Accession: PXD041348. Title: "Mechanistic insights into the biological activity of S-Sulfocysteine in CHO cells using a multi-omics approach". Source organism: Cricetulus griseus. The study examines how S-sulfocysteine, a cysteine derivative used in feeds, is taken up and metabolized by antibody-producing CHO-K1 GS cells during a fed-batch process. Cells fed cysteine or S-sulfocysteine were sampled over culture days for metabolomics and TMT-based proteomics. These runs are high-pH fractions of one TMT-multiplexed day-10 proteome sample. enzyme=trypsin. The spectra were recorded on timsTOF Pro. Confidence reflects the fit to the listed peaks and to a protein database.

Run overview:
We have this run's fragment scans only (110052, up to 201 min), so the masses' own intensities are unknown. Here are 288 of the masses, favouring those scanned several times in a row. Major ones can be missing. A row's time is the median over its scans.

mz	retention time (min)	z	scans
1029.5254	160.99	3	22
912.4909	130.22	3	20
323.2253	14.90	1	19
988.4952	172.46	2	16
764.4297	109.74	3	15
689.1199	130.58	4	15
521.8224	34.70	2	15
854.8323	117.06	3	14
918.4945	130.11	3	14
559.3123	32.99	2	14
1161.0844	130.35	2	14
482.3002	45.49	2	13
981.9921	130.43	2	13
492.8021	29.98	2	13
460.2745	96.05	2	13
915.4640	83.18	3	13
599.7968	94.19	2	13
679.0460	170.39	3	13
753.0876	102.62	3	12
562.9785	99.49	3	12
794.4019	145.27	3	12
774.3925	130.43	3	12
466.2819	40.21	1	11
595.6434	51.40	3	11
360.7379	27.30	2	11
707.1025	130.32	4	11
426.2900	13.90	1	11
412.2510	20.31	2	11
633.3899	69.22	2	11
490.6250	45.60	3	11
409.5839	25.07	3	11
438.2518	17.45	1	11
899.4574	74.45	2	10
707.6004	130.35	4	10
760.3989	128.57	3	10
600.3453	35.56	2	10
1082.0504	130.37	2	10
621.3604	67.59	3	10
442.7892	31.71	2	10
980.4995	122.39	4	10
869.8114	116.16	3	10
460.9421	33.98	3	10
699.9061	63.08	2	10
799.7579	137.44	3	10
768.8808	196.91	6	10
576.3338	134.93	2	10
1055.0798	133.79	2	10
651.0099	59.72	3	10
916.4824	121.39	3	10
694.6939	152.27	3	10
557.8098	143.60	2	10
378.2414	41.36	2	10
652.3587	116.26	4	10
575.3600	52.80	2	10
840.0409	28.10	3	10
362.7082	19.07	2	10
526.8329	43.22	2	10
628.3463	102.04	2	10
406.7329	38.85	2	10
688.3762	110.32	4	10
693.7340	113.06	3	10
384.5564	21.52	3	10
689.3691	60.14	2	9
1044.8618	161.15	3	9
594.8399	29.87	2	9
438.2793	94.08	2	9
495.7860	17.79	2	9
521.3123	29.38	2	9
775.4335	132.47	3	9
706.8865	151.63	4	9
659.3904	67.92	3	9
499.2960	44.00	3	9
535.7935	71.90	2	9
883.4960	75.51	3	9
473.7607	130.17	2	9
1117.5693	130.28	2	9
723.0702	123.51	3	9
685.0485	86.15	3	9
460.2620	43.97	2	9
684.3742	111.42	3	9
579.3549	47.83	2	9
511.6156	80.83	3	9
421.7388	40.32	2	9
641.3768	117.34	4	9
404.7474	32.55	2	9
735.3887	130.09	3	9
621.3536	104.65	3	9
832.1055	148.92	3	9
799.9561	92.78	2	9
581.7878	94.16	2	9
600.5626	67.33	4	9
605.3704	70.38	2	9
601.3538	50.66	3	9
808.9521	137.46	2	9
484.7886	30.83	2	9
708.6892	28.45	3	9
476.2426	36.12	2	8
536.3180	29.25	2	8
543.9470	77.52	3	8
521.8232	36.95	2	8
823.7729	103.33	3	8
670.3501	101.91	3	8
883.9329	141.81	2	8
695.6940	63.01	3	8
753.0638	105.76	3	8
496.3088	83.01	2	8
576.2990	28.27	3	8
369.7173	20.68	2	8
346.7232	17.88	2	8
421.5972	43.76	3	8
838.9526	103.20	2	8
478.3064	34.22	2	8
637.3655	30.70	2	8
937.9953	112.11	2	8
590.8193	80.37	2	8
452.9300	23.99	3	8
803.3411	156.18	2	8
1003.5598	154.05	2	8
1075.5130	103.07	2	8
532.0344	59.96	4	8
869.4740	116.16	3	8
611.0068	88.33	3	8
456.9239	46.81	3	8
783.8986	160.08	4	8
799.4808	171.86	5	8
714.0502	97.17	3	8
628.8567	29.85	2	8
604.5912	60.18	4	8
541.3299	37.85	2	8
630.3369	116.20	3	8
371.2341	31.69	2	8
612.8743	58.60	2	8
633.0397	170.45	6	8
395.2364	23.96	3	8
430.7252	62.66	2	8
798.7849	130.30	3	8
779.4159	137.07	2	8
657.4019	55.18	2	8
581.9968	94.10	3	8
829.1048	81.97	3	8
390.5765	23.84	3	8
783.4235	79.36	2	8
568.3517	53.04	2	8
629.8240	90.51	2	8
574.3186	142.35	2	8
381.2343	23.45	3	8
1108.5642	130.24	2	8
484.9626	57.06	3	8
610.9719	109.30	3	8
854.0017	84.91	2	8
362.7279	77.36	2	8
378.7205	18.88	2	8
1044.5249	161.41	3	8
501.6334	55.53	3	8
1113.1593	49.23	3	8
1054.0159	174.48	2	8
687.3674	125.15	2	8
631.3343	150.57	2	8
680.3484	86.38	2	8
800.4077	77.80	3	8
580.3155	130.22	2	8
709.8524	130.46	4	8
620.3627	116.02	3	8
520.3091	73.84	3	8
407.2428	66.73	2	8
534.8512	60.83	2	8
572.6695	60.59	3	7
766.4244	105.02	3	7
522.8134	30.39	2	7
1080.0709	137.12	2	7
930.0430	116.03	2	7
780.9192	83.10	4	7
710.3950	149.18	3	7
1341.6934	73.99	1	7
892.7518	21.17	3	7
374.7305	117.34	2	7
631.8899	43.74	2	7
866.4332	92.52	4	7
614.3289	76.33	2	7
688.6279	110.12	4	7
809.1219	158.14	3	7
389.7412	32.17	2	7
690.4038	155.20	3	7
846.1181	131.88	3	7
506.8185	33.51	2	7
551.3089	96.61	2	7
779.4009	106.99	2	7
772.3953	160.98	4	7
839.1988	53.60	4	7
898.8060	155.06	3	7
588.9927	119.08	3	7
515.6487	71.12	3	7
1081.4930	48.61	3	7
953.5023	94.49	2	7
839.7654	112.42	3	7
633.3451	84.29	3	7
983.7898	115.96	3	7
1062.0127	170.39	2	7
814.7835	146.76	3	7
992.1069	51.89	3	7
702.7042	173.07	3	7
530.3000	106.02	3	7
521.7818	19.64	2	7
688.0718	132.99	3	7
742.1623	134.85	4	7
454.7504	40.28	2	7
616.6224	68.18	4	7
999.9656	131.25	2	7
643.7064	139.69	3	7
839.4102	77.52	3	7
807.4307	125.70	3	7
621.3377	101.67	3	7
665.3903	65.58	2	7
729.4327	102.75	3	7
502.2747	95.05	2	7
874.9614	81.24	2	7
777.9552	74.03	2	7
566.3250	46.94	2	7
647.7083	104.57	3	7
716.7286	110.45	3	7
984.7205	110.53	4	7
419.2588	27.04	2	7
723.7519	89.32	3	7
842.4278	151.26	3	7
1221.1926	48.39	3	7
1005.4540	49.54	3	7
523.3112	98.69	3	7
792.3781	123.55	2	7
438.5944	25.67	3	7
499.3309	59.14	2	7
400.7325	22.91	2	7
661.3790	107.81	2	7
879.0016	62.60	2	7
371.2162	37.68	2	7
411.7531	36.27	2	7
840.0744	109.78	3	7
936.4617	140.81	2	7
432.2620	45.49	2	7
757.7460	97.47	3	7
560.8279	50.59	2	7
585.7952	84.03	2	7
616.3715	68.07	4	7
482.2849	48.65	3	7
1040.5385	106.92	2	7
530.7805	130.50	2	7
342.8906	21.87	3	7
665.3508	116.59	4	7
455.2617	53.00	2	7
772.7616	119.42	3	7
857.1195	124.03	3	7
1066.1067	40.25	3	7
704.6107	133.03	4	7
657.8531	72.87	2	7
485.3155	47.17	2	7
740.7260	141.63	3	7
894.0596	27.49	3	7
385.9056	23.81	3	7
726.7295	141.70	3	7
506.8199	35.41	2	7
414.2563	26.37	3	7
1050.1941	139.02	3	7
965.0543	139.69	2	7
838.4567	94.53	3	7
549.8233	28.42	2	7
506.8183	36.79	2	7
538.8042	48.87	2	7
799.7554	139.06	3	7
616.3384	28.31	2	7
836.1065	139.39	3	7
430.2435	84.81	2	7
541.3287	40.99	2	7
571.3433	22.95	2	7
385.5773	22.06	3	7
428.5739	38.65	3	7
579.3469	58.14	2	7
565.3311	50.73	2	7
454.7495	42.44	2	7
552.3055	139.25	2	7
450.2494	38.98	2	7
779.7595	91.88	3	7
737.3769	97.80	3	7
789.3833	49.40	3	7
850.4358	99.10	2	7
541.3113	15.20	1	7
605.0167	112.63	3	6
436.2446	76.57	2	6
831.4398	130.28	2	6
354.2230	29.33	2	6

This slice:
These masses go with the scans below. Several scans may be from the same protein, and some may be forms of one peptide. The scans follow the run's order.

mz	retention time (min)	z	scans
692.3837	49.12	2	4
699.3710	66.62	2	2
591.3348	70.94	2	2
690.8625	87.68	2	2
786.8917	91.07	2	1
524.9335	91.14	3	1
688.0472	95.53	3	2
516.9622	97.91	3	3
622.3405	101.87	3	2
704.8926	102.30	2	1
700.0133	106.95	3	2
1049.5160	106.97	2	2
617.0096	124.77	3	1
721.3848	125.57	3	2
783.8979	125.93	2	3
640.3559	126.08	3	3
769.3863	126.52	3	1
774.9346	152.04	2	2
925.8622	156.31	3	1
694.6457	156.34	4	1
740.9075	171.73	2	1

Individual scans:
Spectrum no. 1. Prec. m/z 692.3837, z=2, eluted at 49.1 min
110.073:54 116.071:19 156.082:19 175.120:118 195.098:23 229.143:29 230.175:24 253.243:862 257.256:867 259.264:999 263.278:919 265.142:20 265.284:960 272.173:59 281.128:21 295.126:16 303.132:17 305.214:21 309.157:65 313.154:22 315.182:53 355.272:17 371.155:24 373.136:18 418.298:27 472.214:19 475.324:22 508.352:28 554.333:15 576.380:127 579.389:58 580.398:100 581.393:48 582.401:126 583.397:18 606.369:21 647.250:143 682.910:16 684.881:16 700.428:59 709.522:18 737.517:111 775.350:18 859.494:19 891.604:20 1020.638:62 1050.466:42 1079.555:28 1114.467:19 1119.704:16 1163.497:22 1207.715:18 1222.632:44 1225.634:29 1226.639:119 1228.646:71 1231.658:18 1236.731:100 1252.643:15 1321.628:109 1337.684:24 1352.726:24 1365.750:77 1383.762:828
Candidate: (tmtpro)-K(tmtpro)PGESEE (confidence 0.90)
From: T-complex protein 1 subunit epsilon (Cct5, G3H7K5)
Peak identities: y6 at 647.250 | b1 at 737.517 | b3 at 891.604 | b4 at 1020.638 | b5²⁺ at 554.333 | b6 at 1236.731 | a1 at 709.522 | parent at 1383.762 | cleaved tag at 305.214

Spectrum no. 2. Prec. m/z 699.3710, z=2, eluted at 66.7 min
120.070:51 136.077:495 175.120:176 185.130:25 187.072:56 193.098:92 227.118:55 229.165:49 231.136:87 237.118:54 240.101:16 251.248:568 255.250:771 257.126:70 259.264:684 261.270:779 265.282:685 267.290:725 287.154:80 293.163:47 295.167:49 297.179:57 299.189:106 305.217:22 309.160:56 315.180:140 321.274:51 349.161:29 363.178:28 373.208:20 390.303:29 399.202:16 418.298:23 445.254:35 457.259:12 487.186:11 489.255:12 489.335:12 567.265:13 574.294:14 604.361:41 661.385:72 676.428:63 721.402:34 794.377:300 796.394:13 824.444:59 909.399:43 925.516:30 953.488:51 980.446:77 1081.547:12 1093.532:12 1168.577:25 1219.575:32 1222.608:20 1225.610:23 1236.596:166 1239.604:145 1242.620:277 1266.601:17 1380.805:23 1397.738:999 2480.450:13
Candidate: (tmtpro)-IADGYEQAAR (confidence 0.99)
From: T-complex protein 1 subunit epsilon (Cct5, G3H7K5)
Peak identities: y1 at 175.120 | y4 at 445.254 | y5 at 574.294 | y7 at 794.377 | y8 at 909.399 | y9 at 980.446 | b1 at 418.298 | b2 at 489.335 | b3 at 604.361 | b4 at 661.385 | b5 at 824.444 | b6 at 953.488 | b7 at 1081.547 | a1 at 390.303 | parent at 1397.738 | immonium Y at 136.077

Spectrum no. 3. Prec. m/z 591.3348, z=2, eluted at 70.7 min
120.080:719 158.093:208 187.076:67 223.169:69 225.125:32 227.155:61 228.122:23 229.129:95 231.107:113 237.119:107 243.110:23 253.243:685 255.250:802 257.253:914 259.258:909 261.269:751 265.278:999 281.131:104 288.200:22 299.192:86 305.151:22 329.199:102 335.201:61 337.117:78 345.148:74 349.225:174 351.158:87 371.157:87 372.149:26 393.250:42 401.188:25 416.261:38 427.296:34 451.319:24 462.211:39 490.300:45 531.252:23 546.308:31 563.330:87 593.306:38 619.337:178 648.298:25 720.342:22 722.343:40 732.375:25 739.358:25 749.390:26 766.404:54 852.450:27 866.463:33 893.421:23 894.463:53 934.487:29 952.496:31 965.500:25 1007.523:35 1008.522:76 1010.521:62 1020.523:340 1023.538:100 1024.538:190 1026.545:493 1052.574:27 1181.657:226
Candidate: (tmtpro)-QGEFQLR (confidence 0.80)
From: Cytoplasmic dynein 1 heavy chain 1 (Dync1h1, A0A8C2QIZ6), if the peptide is right
Peak identities: y2 at 288.200 | y3 at 416.261 | y4 at 563.330 | y6 at 749.390 | b3 at 619.337 | b4 at 766.404 | b5 at 894.463 | y1-NH3 at 158.093 | y4-NH3 at 546.308 | a5 at 866.463 | parent at 1181.657 | immonium F at 120.080

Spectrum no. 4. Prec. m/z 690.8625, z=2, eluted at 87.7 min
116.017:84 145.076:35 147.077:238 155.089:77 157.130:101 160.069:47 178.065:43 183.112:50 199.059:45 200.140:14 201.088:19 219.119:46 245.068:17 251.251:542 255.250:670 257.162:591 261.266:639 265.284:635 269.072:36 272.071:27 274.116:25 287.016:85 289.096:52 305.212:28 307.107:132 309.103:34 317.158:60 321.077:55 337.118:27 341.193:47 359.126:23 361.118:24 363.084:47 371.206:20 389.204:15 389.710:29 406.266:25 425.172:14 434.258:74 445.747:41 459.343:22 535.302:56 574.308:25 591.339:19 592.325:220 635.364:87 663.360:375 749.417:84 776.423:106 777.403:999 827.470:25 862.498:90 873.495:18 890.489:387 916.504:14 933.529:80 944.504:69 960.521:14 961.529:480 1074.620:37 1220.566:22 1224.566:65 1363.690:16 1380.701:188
Candidate: (tmtpro)-ETGANLAIC(cam)Q (confidence 0.99)
From: T-complex protein 1 subunit epsilon (Cct5, G3H7K5)
Peak identities: y1 at 147.077 | y2 at 307.107 | b1 at 434.258 | b2 at 535.302 | b3 at 592.325 | b4 at 663.360 | b5 at 777.403 | b6 at 890.489 | b7 at 961.529 | b8 at 1074.620 | y2-H2O at 289.096 | b3-H2O at 574.308 | b7-NH3 at 944.504 | a1 at 406.266 | a4 at 635.364 | a6 at 862.498 | a7 at 933.529 | parent at 1380.701 | cleaved tag at 305.212

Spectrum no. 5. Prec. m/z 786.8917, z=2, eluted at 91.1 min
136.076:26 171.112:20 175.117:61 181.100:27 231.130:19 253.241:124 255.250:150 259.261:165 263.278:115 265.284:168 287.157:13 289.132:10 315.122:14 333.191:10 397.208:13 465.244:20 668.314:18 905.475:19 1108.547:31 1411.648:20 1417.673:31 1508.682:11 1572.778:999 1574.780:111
Candidate: (tmtpro)-C(cam)PTLEQYAMR (confidence 0.90)
From: T-complex protein 1 subunit epsilon (Cct5, G3H7K5)
Peak identities: y1 at 175.117 | y5 at 668.314 | y9 at 1108.547 | b1 at 465.244 | b5 at 905.475 | y2-NH3 at 289.132 | parent at 1572.778 | immonium Y at 136.076

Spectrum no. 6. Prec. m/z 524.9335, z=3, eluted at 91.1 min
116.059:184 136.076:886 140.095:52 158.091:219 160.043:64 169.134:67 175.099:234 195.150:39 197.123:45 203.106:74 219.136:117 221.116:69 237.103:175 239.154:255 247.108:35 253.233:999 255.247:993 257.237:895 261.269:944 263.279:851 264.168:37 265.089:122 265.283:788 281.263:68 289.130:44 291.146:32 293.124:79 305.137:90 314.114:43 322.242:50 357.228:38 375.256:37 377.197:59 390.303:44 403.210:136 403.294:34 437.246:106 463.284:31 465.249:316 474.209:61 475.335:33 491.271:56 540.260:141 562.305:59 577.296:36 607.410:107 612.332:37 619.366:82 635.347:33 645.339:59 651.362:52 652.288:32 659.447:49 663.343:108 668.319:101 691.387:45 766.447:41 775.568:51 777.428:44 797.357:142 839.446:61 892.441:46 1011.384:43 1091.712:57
Candidate: (tmtpro)-C(cam)PTLEQYAMR (confidence 0.99)
From: T-complex protein 1 subunit epsilon (Cct5, G3H7K5)
Peak identities: y3 at 377.197 | y4 at 540.260 | y5 at 668.319 | y6 at 797.357 | b1 at 465.249 | b2 at 562.305 | b3 at 663.343 | y1-NH3 at 158.091 | y2-NH3 at 289.130 | y7-H2O at 892.441 | b3-H2O at 645.339 | a1 at 437.246 | a3 at 635.347 | immonium Y at 136.076

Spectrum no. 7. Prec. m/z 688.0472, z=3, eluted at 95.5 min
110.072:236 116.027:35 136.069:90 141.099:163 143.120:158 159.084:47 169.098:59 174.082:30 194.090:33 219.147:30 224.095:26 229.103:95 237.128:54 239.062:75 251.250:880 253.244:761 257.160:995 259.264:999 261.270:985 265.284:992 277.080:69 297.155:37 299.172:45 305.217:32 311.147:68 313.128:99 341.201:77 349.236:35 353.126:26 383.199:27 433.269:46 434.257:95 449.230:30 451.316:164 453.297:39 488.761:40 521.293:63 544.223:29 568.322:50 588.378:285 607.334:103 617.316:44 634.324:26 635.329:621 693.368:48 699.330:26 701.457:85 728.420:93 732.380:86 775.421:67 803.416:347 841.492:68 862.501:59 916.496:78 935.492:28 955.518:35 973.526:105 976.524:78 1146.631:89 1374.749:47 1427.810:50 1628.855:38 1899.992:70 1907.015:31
Candidate: (tmtpro)-ESNPALGIDC(cam)LHK(tmtpro) (confidence 0.99)
From: T-complex protein 1 subunit epsilon (Cct5, G3H7K5)
Peak identities: y1 at 451.316 | y2 at 588.378 | y3 at 701.457 | y5 at 976.524 | y5²⁺ at 488.761 | y7 at 1146.631 | y10 at 1427.810 | y12 at 1628.855 | b1 at 434.257 | b2 at 521.293 | b3 at 635.329 | b4 at 732.380 | b5 at 803.416 | b6 at 916.496 | b7 at 973.526 | b3-H2O at 617.316 | b7-H2O at 955.518 | a3 at 607.334 | a5 at 775.421 | immonium H at 110.072

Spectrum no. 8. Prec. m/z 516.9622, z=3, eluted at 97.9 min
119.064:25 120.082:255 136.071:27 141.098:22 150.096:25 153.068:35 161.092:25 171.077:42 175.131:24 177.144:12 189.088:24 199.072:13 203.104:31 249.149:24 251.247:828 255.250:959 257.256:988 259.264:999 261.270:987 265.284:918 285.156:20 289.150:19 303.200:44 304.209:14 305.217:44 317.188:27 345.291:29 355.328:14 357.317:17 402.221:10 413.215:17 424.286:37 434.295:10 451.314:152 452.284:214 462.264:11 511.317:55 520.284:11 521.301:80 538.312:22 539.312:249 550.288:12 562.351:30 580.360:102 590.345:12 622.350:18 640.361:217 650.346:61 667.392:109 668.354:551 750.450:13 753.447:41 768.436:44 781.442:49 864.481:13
Candidate: (tmtpro)-FSELTSEK(tmtpro) (confidence 0.99)
From: T-complex protein 1 subunit epsilon (Cct5, G3H7K5)
Peak identities: y1 at 451.314 | y2 at 580.360 | y3 at 667.392 | y4 at 768.436 | b1 at 452.284 | b2 at 539.312 | b3 at 668.354 | b4 at 781.442 | y1-NH3 at 434.295 | y2-H2O at 562.351 | b2-H2O at 521.301 | b3-H2O at 650.346 | b5-H2O at 864.481 | a1 at 424.286 | a2 at 511.317 | a3 at 640.361 | a4 at 753.447 | immonium F at 120.082

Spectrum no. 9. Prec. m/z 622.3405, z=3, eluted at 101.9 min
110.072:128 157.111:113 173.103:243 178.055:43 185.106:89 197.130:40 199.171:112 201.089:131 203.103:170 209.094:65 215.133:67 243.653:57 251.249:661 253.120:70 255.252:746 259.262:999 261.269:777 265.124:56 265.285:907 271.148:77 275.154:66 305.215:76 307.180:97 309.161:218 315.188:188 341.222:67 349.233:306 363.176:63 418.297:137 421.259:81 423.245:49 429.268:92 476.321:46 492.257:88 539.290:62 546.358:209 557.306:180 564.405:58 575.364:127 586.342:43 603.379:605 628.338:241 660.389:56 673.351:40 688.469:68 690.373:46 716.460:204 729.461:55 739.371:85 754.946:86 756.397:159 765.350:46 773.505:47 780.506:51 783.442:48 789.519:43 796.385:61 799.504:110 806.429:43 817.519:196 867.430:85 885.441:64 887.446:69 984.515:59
Candidate: (tmtpro)-IQGLTVEQAEAVM(ox)R (confidence 0.90)
From: Cytoplasmic dynein 1 heavy chain 1 (Dync1h1, A0A8C2QIZ6)
Peak identities: y4 at 492.257 | b1 at 418.297 | b2 at 546.358 | b3 at 603.379 | b4 at 716.460 | b5 at 817.519 | y5-CH4SO at 557.306 | y6-CH4SO at 628.338 | y7-CH4SO at 756.397 | y8-CH4SO at 885.441 | y9-CH4SO at 984.515 | b3-NH3 at 586.342 | b5-H2O at 799.504 | a4 at 688.469 | a5 at 789.519 | cleaved tag at 305.215

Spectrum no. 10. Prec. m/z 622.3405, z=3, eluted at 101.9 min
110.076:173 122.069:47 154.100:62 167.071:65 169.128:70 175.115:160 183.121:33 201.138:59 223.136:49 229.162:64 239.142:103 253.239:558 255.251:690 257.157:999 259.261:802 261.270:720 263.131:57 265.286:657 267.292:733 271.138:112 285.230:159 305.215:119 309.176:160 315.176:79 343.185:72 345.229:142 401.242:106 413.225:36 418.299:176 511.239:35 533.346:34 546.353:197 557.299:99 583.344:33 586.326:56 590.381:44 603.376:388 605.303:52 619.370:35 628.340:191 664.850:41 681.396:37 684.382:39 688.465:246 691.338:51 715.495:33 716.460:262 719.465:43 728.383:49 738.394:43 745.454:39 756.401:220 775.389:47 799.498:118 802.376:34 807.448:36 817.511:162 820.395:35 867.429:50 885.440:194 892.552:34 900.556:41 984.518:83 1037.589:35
The same precursor as scan 9 and at about the same time. The peaks in common include scan 9's b1, b2, b3, b4 and b5.
Candidate: (tmtpro)-IQGLTVEQAEAVM(ox)R (confidence 0.90)
From: Cytoplasmic dynein 1 heavy chain 1 (Dync1h1, A0A8C2QIZ6)
Peak identities: y7 at 820.395 | b1 at 418.299 | b2 at 546.353 | b3 at 603.376 | b4 at 716.460 | b5 at 817.511 | y5-CH4SO at 557.299 | y6-CH4SO at 628.340 | y7-CH4SO at 756.401 | y7-H2O at 802.376 | y8-CH4SO at 885.440 | b5-H2O at 799.498 | a4 at 688.465 | cleaved tag at 305.215

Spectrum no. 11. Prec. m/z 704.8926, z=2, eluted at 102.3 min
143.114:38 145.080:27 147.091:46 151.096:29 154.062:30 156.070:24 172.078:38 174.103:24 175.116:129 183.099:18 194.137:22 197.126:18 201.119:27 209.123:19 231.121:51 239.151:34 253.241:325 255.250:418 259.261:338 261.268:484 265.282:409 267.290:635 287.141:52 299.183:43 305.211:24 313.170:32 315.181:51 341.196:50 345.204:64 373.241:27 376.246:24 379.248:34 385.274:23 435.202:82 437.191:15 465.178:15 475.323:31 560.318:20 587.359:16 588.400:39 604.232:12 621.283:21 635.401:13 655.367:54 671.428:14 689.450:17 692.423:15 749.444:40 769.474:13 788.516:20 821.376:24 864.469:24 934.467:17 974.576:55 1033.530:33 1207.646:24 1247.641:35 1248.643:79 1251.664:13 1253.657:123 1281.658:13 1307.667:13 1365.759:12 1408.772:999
Candidate: (tmtpro)-AVLTVADMER (confidence 0.85)
From: T-complex protein 1 subunit epsilon (Cct5, G3H7K5)
Peak identities: y1 at 175.116 | y3 at 435.202 | y7 at 821.376 | y8 at 934.467 | y9 at 1033.530 | b1 at 376.246 | b2 at 475.323 | b3 at 588.400 | b4 at 689.450 | b5 at 788.516 | b7 at 974.576 | y5-NH3 at 604.232 | b4-H2O at 671.428 | parent at 1408.772 | cleaved tag at 305.211

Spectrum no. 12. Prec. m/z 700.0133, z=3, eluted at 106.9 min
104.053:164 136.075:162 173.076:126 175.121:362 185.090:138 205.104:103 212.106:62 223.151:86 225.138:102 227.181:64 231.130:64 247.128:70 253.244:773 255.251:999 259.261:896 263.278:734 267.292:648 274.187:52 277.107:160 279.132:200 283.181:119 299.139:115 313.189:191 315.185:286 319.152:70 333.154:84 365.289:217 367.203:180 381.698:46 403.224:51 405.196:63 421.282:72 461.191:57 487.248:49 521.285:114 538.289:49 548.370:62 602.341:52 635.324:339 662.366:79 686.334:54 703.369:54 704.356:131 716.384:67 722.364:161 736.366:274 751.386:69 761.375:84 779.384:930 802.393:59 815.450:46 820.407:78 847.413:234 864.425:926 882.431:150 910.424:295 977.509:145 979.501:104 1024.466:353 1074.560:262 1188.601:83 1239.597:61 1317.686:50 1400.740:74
Candidate: (tmtpro)-SENSGMNPIQTMTEVR (confidence 0.99)
From: T-complex protein 1 subunit epsilon (Cct5, G3H7K5)
Peak identities: y1 at 175.121 | y2 at 274.187 | y3 at 403.224 | y6 at 736.366 | y7 at 864.425 | y8 at 977.509 | y9 at 1074.560 | y10 at 1188.601 | b2 at 521.285 | b3 at 635.324 | b4 at 722.364 | b5 at 779.384 | b6 at 910.424 | b7 at 1024.466 | y4-NH3 at 487.248 | b4-H2O at 704.356 | b5-H2O at 761.375 | a5 at 751.386 | a6 at 882.431 | immonium M at 104.053

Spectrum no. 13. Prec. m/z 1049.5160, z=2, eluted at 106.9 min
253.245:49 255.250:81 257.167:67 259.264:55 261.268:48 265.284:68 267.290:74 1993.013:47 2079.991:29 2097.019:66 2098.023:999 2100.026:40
Candidate: (tmtpro)-SENSGMNPIQTMTEVR (confidence 0.60)
From: T-complex protein 1 subunit epsilon (Cct5, G3H7K5), if the peptide is right
Peak identities: parent at 2098.023

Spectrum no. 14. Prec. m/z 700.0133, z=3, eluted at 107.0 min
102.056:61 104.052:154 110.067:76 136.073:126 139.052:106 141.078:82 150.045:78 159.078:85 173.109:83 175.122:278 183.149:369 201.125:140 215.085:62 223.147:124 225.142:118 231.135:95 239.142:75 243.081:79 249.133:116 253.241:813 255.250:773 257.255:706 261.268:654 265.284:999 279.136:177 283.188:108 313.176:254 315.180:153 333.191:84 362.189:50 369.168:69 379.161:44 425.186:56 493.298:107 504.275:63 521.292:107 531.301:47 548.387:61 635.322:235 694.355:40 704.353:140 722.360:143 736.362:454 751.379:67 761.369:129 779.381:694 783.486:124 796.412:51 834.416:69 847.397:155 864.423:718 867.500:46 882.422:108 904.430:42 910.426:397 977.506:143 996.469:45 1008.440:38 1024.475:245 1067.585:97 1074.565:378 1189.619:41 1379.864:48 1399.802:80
The same precursor as scan 12 and at about the same time. Recurring here: that scan's b5, b6, b7, y1, y6, y7, y8 and y9.
Candidate: (tmtpro)-SENSGMNPIQTMTEVR (confidence 0.99)
From: T-complex protein 1 subunit epsilon (Cct5, G3H7K5)
Peak identities: y1 at 175.122 | y4 at 504.275 | y6 at 736.362 | y7 at 864.423 | y8 at 977.506 | y9 at 1074.565 | b2 at 521.292 | b3 at 635.322 | b4 at 722.360 | b5 at 779.381 | b6 at 910.426 | b7 at 1024.475 | y7-NH3 at 847.397 | b4-H2O at 704.353 | b5-H2O at 761.369 | a2 at 493.298 | a7 at 996.469 | immonium E at 102.056 | immonium M at 104.052

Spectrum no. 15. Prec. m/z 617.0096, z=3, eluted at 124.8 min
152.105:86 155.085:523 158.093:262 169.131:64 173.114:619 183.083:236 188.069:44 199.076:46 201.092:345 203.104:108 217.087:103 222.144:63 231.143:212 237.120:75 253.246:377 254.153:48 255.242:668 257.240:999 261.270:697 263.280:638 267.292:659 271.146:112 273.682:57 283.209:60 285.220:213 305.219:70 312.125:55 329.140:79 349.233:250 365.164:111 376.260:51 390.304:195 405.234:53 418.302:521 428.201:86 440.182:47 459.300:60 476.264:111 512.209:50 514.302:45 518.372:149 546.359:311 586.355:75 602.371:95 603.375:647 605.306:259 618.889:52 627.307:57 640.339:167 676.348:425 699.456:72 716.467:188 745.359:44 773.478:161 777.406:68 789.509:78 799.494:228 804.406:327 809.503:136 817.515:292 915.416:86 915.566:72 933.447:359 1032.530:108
Relative to scan 9, the neutral mass is about 15.99 Da lighter. The peaks in common include that scan's b1, b2, b3, b4 and b5. Moved by the same mass: scan 9's y4 to 476.264.
Candidate: (tmtpro)-IQGLTVEQAEAVMR (confidence 0.99)
From: Cytoplasmic dynein 1 heavy chain 1 (Dync1h1, A0A8C2QIZ6)
Peak identities: y3 at 405.234 | y4 at 476.264 | y5 at 605.306 | y6 at 676.348 | y7 at 804.406 | y8 at 933.447 | y9 at 1032.530 | b1 at 418.302 | b2 at 546.359 | b3 at 603.375 | b4 at 716.467 | b5 at 817.515 | y1-NH3 at 158.093 | b3-NH3 at 586.355 | b5-H2O at 799.494 | a1 at 390.304 | a2 at 518.372

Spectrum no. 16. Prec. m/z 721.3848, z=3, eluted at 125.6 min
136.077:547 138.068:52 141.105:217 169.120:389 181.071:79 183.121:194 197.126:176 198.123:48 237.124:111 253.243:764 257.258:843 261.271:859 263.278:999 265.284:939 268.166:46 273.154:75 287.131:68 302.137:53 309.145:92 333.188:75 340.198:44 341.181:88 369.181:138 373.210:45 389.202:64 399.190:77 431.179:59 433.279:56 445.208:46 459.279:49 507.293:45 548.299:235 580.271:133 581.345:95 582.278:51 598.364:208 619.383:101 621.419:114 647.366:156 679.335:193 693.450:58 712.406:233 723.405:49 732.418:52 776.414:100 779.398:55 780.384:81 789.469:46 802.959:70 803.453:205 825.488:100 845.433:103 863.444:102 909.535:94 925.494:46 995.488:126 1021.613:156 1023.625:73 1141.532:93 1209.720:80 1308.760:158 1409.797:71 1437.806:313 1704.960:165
Candidate: (tmtpro)-QDVESYDPVLNPVLNR (confidence 0.99)
From: Cytoplasmic dynein 1 heavy chain 1 (Dync1h1, A0A8C2QIZ6)
Peak identities: y5 at 598.364 | y6 at 712.406 | y7 at 825.488 | y9 at 1021.613 | b1 at 433.279 | b2 at 548.299 | b3 at 647.366 | b4 at 776.414 | b5 at 863.444 | b7 at 1141.532 | y5-NH3 at 581.345 | b5-H2O at 845.433 | a3 at 619.383 | int DVES at 431.179 | immonium Y at 136.077

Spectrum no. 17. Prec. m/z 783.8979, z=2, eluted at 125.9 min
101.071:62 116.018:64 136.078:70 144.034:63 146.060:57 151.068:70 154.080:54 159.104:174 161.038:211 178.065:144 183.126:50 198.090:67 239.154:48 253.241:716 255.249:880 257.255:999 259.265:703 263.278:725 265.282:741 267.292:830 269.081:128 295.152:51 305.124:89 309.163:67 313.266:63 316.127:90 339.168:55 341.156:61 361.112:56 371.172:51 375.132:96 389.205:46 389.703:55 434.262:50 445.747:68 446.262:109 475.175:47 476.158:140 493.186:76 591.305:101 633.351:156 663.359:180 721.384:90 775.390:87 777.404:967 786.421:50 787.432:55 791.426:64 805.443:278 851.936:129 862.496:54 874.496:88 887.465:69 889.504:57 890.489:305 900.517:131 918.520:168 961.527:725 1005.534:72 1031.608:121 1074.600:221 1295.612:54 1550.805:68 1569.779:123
Relative to scan 4, this peptide measures about 186.07 Da heavier. Recurring here: that scan's b4, b5, b6, b7 and b8. Shifted by that mass: scan 4's y2 to 493.186 (y3 here).
Candidate: (tmtpro)-ETGANLAIC(cam)QW (confidence 0.99)
From: T-complex protein 1 subunit epsilon (Cct5, G3H7K5)
Peak identities: y3 at 493.186 | b4 at 663.359 | b5 at 777.404 | b6 at 890.489 | b7 at 961.527 | b8 at 1074.600 | y2-NH3 at 316.127 | y3-H2O at 475.175 | y3-NH3 at 476.158 | a6 at 862.496 | parent-NH3²⁺ at 775.390 | immonium Q at 101.071

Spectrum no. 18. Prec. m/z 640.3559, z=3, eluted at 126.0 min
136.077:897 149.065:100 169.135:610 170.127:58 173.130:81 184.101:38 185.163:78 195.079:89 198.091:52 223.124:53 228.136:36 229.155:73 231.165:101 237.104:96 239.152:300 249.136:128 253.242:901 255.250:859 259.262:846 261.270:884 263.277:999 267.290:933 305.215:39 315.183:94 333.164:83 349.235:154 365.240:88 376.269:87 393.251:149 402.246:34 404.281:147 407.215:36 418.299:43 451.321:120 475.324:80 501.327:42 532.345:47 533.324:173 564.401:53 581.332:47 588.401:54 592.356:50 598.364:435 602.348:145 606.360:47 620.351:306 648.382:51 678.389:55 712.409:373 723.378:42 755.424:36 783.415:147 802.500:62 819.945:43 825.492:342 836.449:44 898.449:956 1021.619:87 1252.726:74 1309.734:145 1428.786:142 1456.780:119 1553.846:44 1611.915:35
Against scan 16, the neutral mass is about 243.09 Da lighter. Recurring here: that scan's y5, y6, y7 and y9. Moved by the same mass: that scan's b3 to 404.281 (b1 here), b4 to 533.324 (b2 here), b5 to 620.351 (b3 here), b7 to 898.449 (b5 here).
Candidate: (tmtpro)-VESYDPVLNPVLNR (confidence 0.99)
From: Cytoplasmic dynein 1 heavy chain 1 (Dync1h1, A0A8C2QIZ6)
Peak identities: y3 at 402.246 | y5 at 598.364 | y6 at 712.409 | y7 at 825.492 | y9 at 1021.619 | b1 at 404.281 | b2 at 533.324 | b3 at 620.351 | b4 at 783.415 | b5 at 898.449 | y5-NH3 at 581.332 | b3-H2O at 602.348 | a3 at 592.356 | a4 at 755.424 | immonium Y at 136.077 | cleaved tag at 305.215

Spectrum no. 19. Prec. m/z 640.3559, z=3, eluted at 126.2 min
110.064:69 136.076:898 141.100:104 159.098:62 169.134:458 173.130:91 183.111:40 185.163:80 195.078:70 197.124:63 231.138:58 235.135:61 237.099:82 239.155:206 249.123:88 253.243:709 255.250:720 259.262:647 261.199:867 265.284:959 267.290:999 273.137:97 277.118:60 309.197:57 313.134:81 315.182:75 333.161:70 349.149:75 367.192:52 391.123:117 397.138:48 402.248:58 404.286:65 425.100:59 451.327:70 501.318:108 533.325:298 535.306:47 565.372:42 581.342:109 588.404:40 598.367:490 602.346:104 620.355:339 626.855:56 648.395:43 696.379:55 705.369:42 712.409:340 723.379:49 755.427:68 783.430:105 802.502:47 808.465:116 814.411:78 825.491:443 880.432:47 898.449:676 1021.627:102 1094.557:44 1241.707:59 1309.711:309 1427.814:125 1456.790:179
The same precursor as scan 18 and at about the same time. Shared peaks include scan 18's b3, b4, b5, y3, y5, y6, y7 and y9.
Candidate: (tmtpro)-VESYDPVLNPVLNR (confidence 0.99)
From: Cytoplasmic dynein 1 heavy chain 1 (Dync1h1, A0A8C2QIZ6)
Peak identities: y3 at 402.248 | y4 at 501.318 | y5 at 598.367 | y6 at 712.409 | y7 at 825.491 | y9 at 1021.627 | b1 at 404.286 | b2 at 533.325 | b3 at 620.355 | b4 at 783.430 | b5 at 898.449 | b7 at 1094.557 | y5-NH3 at 581.342 | y7-NH3 at 808.465 | b3-H2O at 602.346 | b5-H2O at 880.432 | a4 at 755.427 | immonium Y at 136.076

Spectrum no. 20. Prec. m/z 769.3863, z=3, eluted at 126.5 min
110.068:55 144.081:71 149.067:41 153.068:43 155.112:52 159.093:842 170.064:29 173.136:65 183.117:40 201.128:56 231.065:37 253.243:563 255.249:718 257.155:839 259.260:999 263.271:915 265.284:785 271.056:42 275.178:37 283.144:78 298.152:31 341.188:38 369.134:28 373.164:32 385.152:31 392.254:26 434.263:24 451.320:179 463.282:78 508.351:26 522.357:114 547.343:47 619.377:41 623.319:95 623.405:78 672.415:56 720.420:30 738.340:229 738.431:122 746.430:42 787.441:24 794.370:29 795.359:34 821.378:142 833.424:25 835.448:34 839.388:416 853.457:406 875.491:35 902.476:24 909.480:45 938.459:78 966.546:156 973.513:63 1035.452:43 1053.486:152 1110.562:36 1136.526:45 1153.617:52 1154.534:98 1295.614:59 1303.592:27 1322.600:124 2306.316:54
Candidate: (tmtpro)-SAC(cam)DTVDTWLDDTAK(tmtpro) (confidence 0.99)
From: Cytoplasmic dynein 1 heavy chain 1 (Dync1h1, A0A8C2QIZ6)
Peak identities: y1 at 451.320 | y2 at 522.357 | y3 at 623.405 | y4 at 738.431 | y5 at 853.457 | y6 at 966.546 | b2 at 463.282 | b3 at 623.319 | b4 at 738.340 | b5 at 839.388 | b6 at 938.459 | b7 at 1053.486 | b8 at 1154.534 | y4-H2O at 720.420 | y5-H2O at 835.448 | y12-H2O²⁺ at 833.424 | b5-H2O at 821.378 | b8-H2O at 1136.526 | b9-H2O at 1322.600 | immonium W at 159.093

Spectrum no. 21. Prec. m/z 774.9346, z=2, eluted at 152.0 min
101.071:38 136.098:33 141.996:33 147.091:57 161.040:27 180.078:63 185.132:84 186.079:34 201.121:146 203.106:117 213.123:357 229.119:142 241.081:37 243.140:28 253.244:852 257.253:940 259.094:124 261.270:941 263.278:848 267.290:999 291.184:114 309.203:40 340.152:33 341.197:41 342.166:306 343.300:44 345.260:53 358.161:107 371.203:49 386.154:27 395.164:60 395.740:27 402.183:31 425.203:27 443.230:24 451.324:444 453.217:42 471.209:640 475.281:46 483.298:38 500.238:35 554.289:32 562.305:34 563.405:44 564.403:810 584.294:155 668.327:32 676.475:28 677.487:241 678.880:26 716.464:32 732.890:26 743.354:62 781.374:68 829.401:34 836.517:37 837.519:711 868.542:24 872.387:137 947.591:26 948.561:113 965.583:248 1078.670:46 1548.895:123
Candidate: (ac)-AVEELQC(cam)IIK(tmtpro) (confidence 0.99)
From: Glomulin isoform X1 (Glmn, A0A9J7GB95)
Peak identities: y1 at 451.324 | y2 at 564.403 | y3 at 677.487 | y4 at 837.519 | y5 at 965.583 | y5²⁺ at 483.298 | y6 at 1078.670 | b2 at 213.123 | b3 at 342.166 | b4 at 471.209 | b5 at 584.294 | b7 at 872.387 | y5-NH3 at 948.561 | a2 at 185.132 | int VEE-H2O at 340.152 | int VEE at 358.161 | int LQC(cam) at 402.183 | int EELQ at 500.238 | immonium Q at 101.071

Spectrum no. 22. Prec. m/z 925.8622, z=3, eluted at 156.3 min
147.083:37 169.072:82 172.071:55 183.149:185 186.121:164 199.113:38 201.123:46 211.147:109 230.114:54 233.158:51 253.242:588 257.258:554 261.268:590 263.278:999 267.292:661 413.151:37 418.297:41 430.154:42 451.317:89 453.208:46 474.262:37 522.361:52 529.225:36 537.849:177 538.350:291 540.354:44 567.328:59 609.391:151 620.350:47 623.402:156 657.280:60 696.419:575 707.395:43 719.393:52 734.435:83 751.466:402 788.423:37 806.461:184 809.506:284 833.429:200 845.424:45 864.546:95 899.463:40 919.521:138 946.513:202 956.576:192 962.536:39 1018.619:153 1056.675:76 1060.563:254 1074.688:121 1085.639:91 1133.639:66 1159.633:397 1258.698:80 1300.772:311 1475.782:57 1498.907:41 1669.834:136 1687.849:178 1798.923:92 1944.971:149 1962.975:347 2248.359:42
Candidate: (tmtpro)-ISDSVLVDINDPEPLIQTAK(tmtpro) (confidence 0.99)
From: T-complex protein 1 subunit epsilon (Cct5, G3H7K5)
Peak identities: y1 at 451.317 | y2 at 522.361 | y3 at 623.402 | y4 at 751.466 | y5 at 864.546 | y7 at 1074.688 | y7²⁺ at 537.849 | y9 at 1300.772 | b1 at 418.297 | b3 at 620.350 | b4 at 707.395 | b5 at 806.461 | b7 at 1018.619 | b8 at 1133.639 | b11 at 1475.782 | b14 at 1798.923 | y4-NH3 at 734.435 | y7-H2O at 1056.675
Probable co-eluting peptide: (tmtpro)-LGEDNINVVEGNEQFISASK(tmtpro) [z=3] - y2 at 538.350 | y3 at 609.391 | y4 at 696.419 | b4 at 719.393 | y5 at 809.506 | b5 at 833.429 | b6 at 946.513 | y6 at 956.576 | b7 at 1060.563 | b8 at 1159.633 | b9 at 1258.698 | b13 at 1687.849 | b15 at 1962.975

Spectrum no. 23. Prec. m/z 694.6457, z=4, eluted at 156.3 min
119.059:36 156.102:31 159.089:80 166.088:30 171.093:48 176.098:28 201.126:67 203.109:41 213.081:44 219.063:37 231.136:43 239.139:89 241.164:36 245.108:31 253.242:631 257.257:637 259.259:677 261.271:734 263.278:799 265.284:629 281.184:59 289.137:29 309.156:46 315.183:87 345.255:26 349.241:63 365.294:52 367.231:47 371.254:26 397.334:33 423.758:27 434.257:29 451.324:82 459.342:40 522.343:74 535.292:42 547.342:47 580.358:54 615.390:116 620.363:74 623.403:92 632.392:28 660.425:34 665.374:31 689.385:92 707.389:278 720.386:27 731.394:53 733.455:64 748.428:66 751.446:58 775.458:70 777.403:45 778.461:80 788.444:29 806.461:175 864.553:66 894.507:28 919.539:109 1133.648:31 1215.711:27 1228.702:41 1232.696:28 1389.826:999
Same neutral mass as scan 22, in a different charge state and at about the same time. The peaks in common include scan 22's b3, b4, b5, b8, y1, y3 and y5.
Candidate: (tmtpro)-ISDSVLVDINDPEPLIQTAK(tmtpro) (confidence 0.90)
From: T-complex protein 1 subunit epsilon (Cct5, G3H7K5)
Peak identities: y1 at 451.324 | y3 at 623.403 | y5 at 864.553 | b3 at 620.363 | b4 at 707.389 | b5 at 806.461 | b6 at 919.539 | b8 at 1133.648 | y4-H2O at 733.455 | y4-H2O²⁺ at 367.231 | b4-H2O at 689.385 | b5-H2O at 788.444 | b9-H2O at 1228.702

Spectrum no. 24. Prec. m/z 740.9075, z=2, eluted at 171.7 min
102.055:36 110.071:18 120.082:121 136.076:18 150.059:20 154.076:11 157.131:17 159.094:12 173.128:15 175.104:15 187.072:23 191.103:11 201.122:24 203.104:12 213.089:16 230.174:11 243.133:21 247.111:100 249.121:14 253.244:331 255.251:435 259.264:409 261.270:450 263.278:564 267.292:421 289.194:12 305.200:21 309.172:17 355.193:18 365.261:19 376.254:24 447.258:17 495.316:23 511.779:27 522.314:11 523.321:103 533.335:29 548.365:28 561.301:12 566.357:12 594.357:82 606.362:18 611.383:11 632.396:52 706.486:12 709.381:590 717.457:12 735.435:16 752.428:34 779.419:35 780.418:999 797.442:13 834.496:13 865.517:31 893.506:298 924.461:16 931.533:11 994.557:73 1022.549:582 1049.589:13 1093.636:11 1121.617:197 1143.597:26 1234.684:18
Candidate: (tmtpro)-AFADALEVIPM (confidence 0.99)
From: T-complex protein 1 subunit epsilon (Cct5, G3H7K5)
Peak identities: y1 at 150.059 | y2 at 247.111 | b1 at 376.254 | b2 at 523.321 | b3 at 594.357 | b4 at 709.381 | b5 at 780.418 | b6 at 893.506 | b7 at 1022.549 | b8 at 1121.617 | a3 at 566.357 | a5 at 752.428 | a6 at 865.517 | a7 at 994.557 | int AD at 187.072 | int LE at 243.133 | immonium E at 102.055 | immonium F at 120.082

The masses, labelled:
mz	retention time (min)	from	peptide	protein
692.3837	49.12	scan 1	(tmtpro)-K(tmtpro)PGESEE	Cct5
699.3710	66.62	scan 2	(tmtpro)-IADGYEQAAR	Cct5
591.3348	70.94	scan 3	(tmtpro)-QGEFQLR (uncertain)	Dync1h1, if the peptide is right
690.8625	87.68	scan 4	(tmtpro)-ETGANLAIC(cam)Q	Cct5
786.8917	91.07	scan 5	(tmtpro)-C(cam)PTLEQYAMR	Cct5
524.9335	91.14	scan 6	(tmtpro)-C(cam)PTLEQYAMR	Cct5
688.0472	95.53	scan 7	(tmtpro)-ESNPALGIDC(cam)LHK(tmtpro)	Cct5
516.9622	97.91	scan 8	(tmtpro)-FSELTSEK(tmtpro)	Cct5
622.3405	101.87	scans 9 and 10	(tmtpro)-IQGLTVEQAEAVM(ox)R	Dync1h1
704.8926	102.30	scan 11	(tmtpro)-AVLTVADMER	Cct5
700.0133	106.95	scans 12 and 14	(tmtpro)-SENSGMNPIQTMTEVR	Cct5
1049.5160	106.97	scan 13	(tmtpro)-SENSGMNPIQTMTEVR (uncertain)	Cct5, if the peptide is right
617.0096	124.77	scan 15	(tmtpro)-IQGLTVEQAEAVMR	Dync1h1
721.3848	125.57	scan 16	(tmtpro)-QDVESYDPVLNPVLNR	Dync1h1
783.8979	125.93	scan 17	(tmtpro)-ETGANLAIC(cam)QW	Cct5
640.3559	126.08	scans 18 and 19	(tmtpro)-VESYDPVLNPVLNR	Dync1h1
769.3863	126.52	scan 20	(tmtpro)-SAC(cam)DTVDTWLDDTAK(tmtpro)	Dync1h1
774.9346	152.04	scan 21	(ac)-AVEELQC(cam)IIK(tmtpro)	Glmn
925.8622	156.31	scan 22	(tmtpro)-ISDSVLVDINDPEPLIQTAK(tmtpro)	Cct5
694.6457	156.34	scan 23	(tmtpro)-ISDSVLVDINDPEPLIQTAK(tmtpro)	Cct5
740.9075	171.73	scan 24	(tmtpro)-AFADALEVIPM	Cct5

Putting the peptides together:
- Scans 1, 2, 4, 5, 6, 7, 8, 11, 12, 14, 17, 22, 23 and 24: 11 peptides of T-complex protein 1 subunit epsilon (Cct5, G3H7K5). These scans cover residues 133-142, 151-170, 192-201, 294-304, 345-352, 440-460, 463-478, 484-496 and 535-541 of its 541 residues. Scan 13 may belong here too.
- Scans 9, 10, 15, 16, 18, 19 and 20: 4 peptides of Cytoplasmic dynein 1 heavy chain 1 (Dync1h1, A0A8C2QIZ6). These scans cover residues 3640-3655, 3928-3941 and 4218-4232 of its 4650 residues. Scan 3 may belong here too.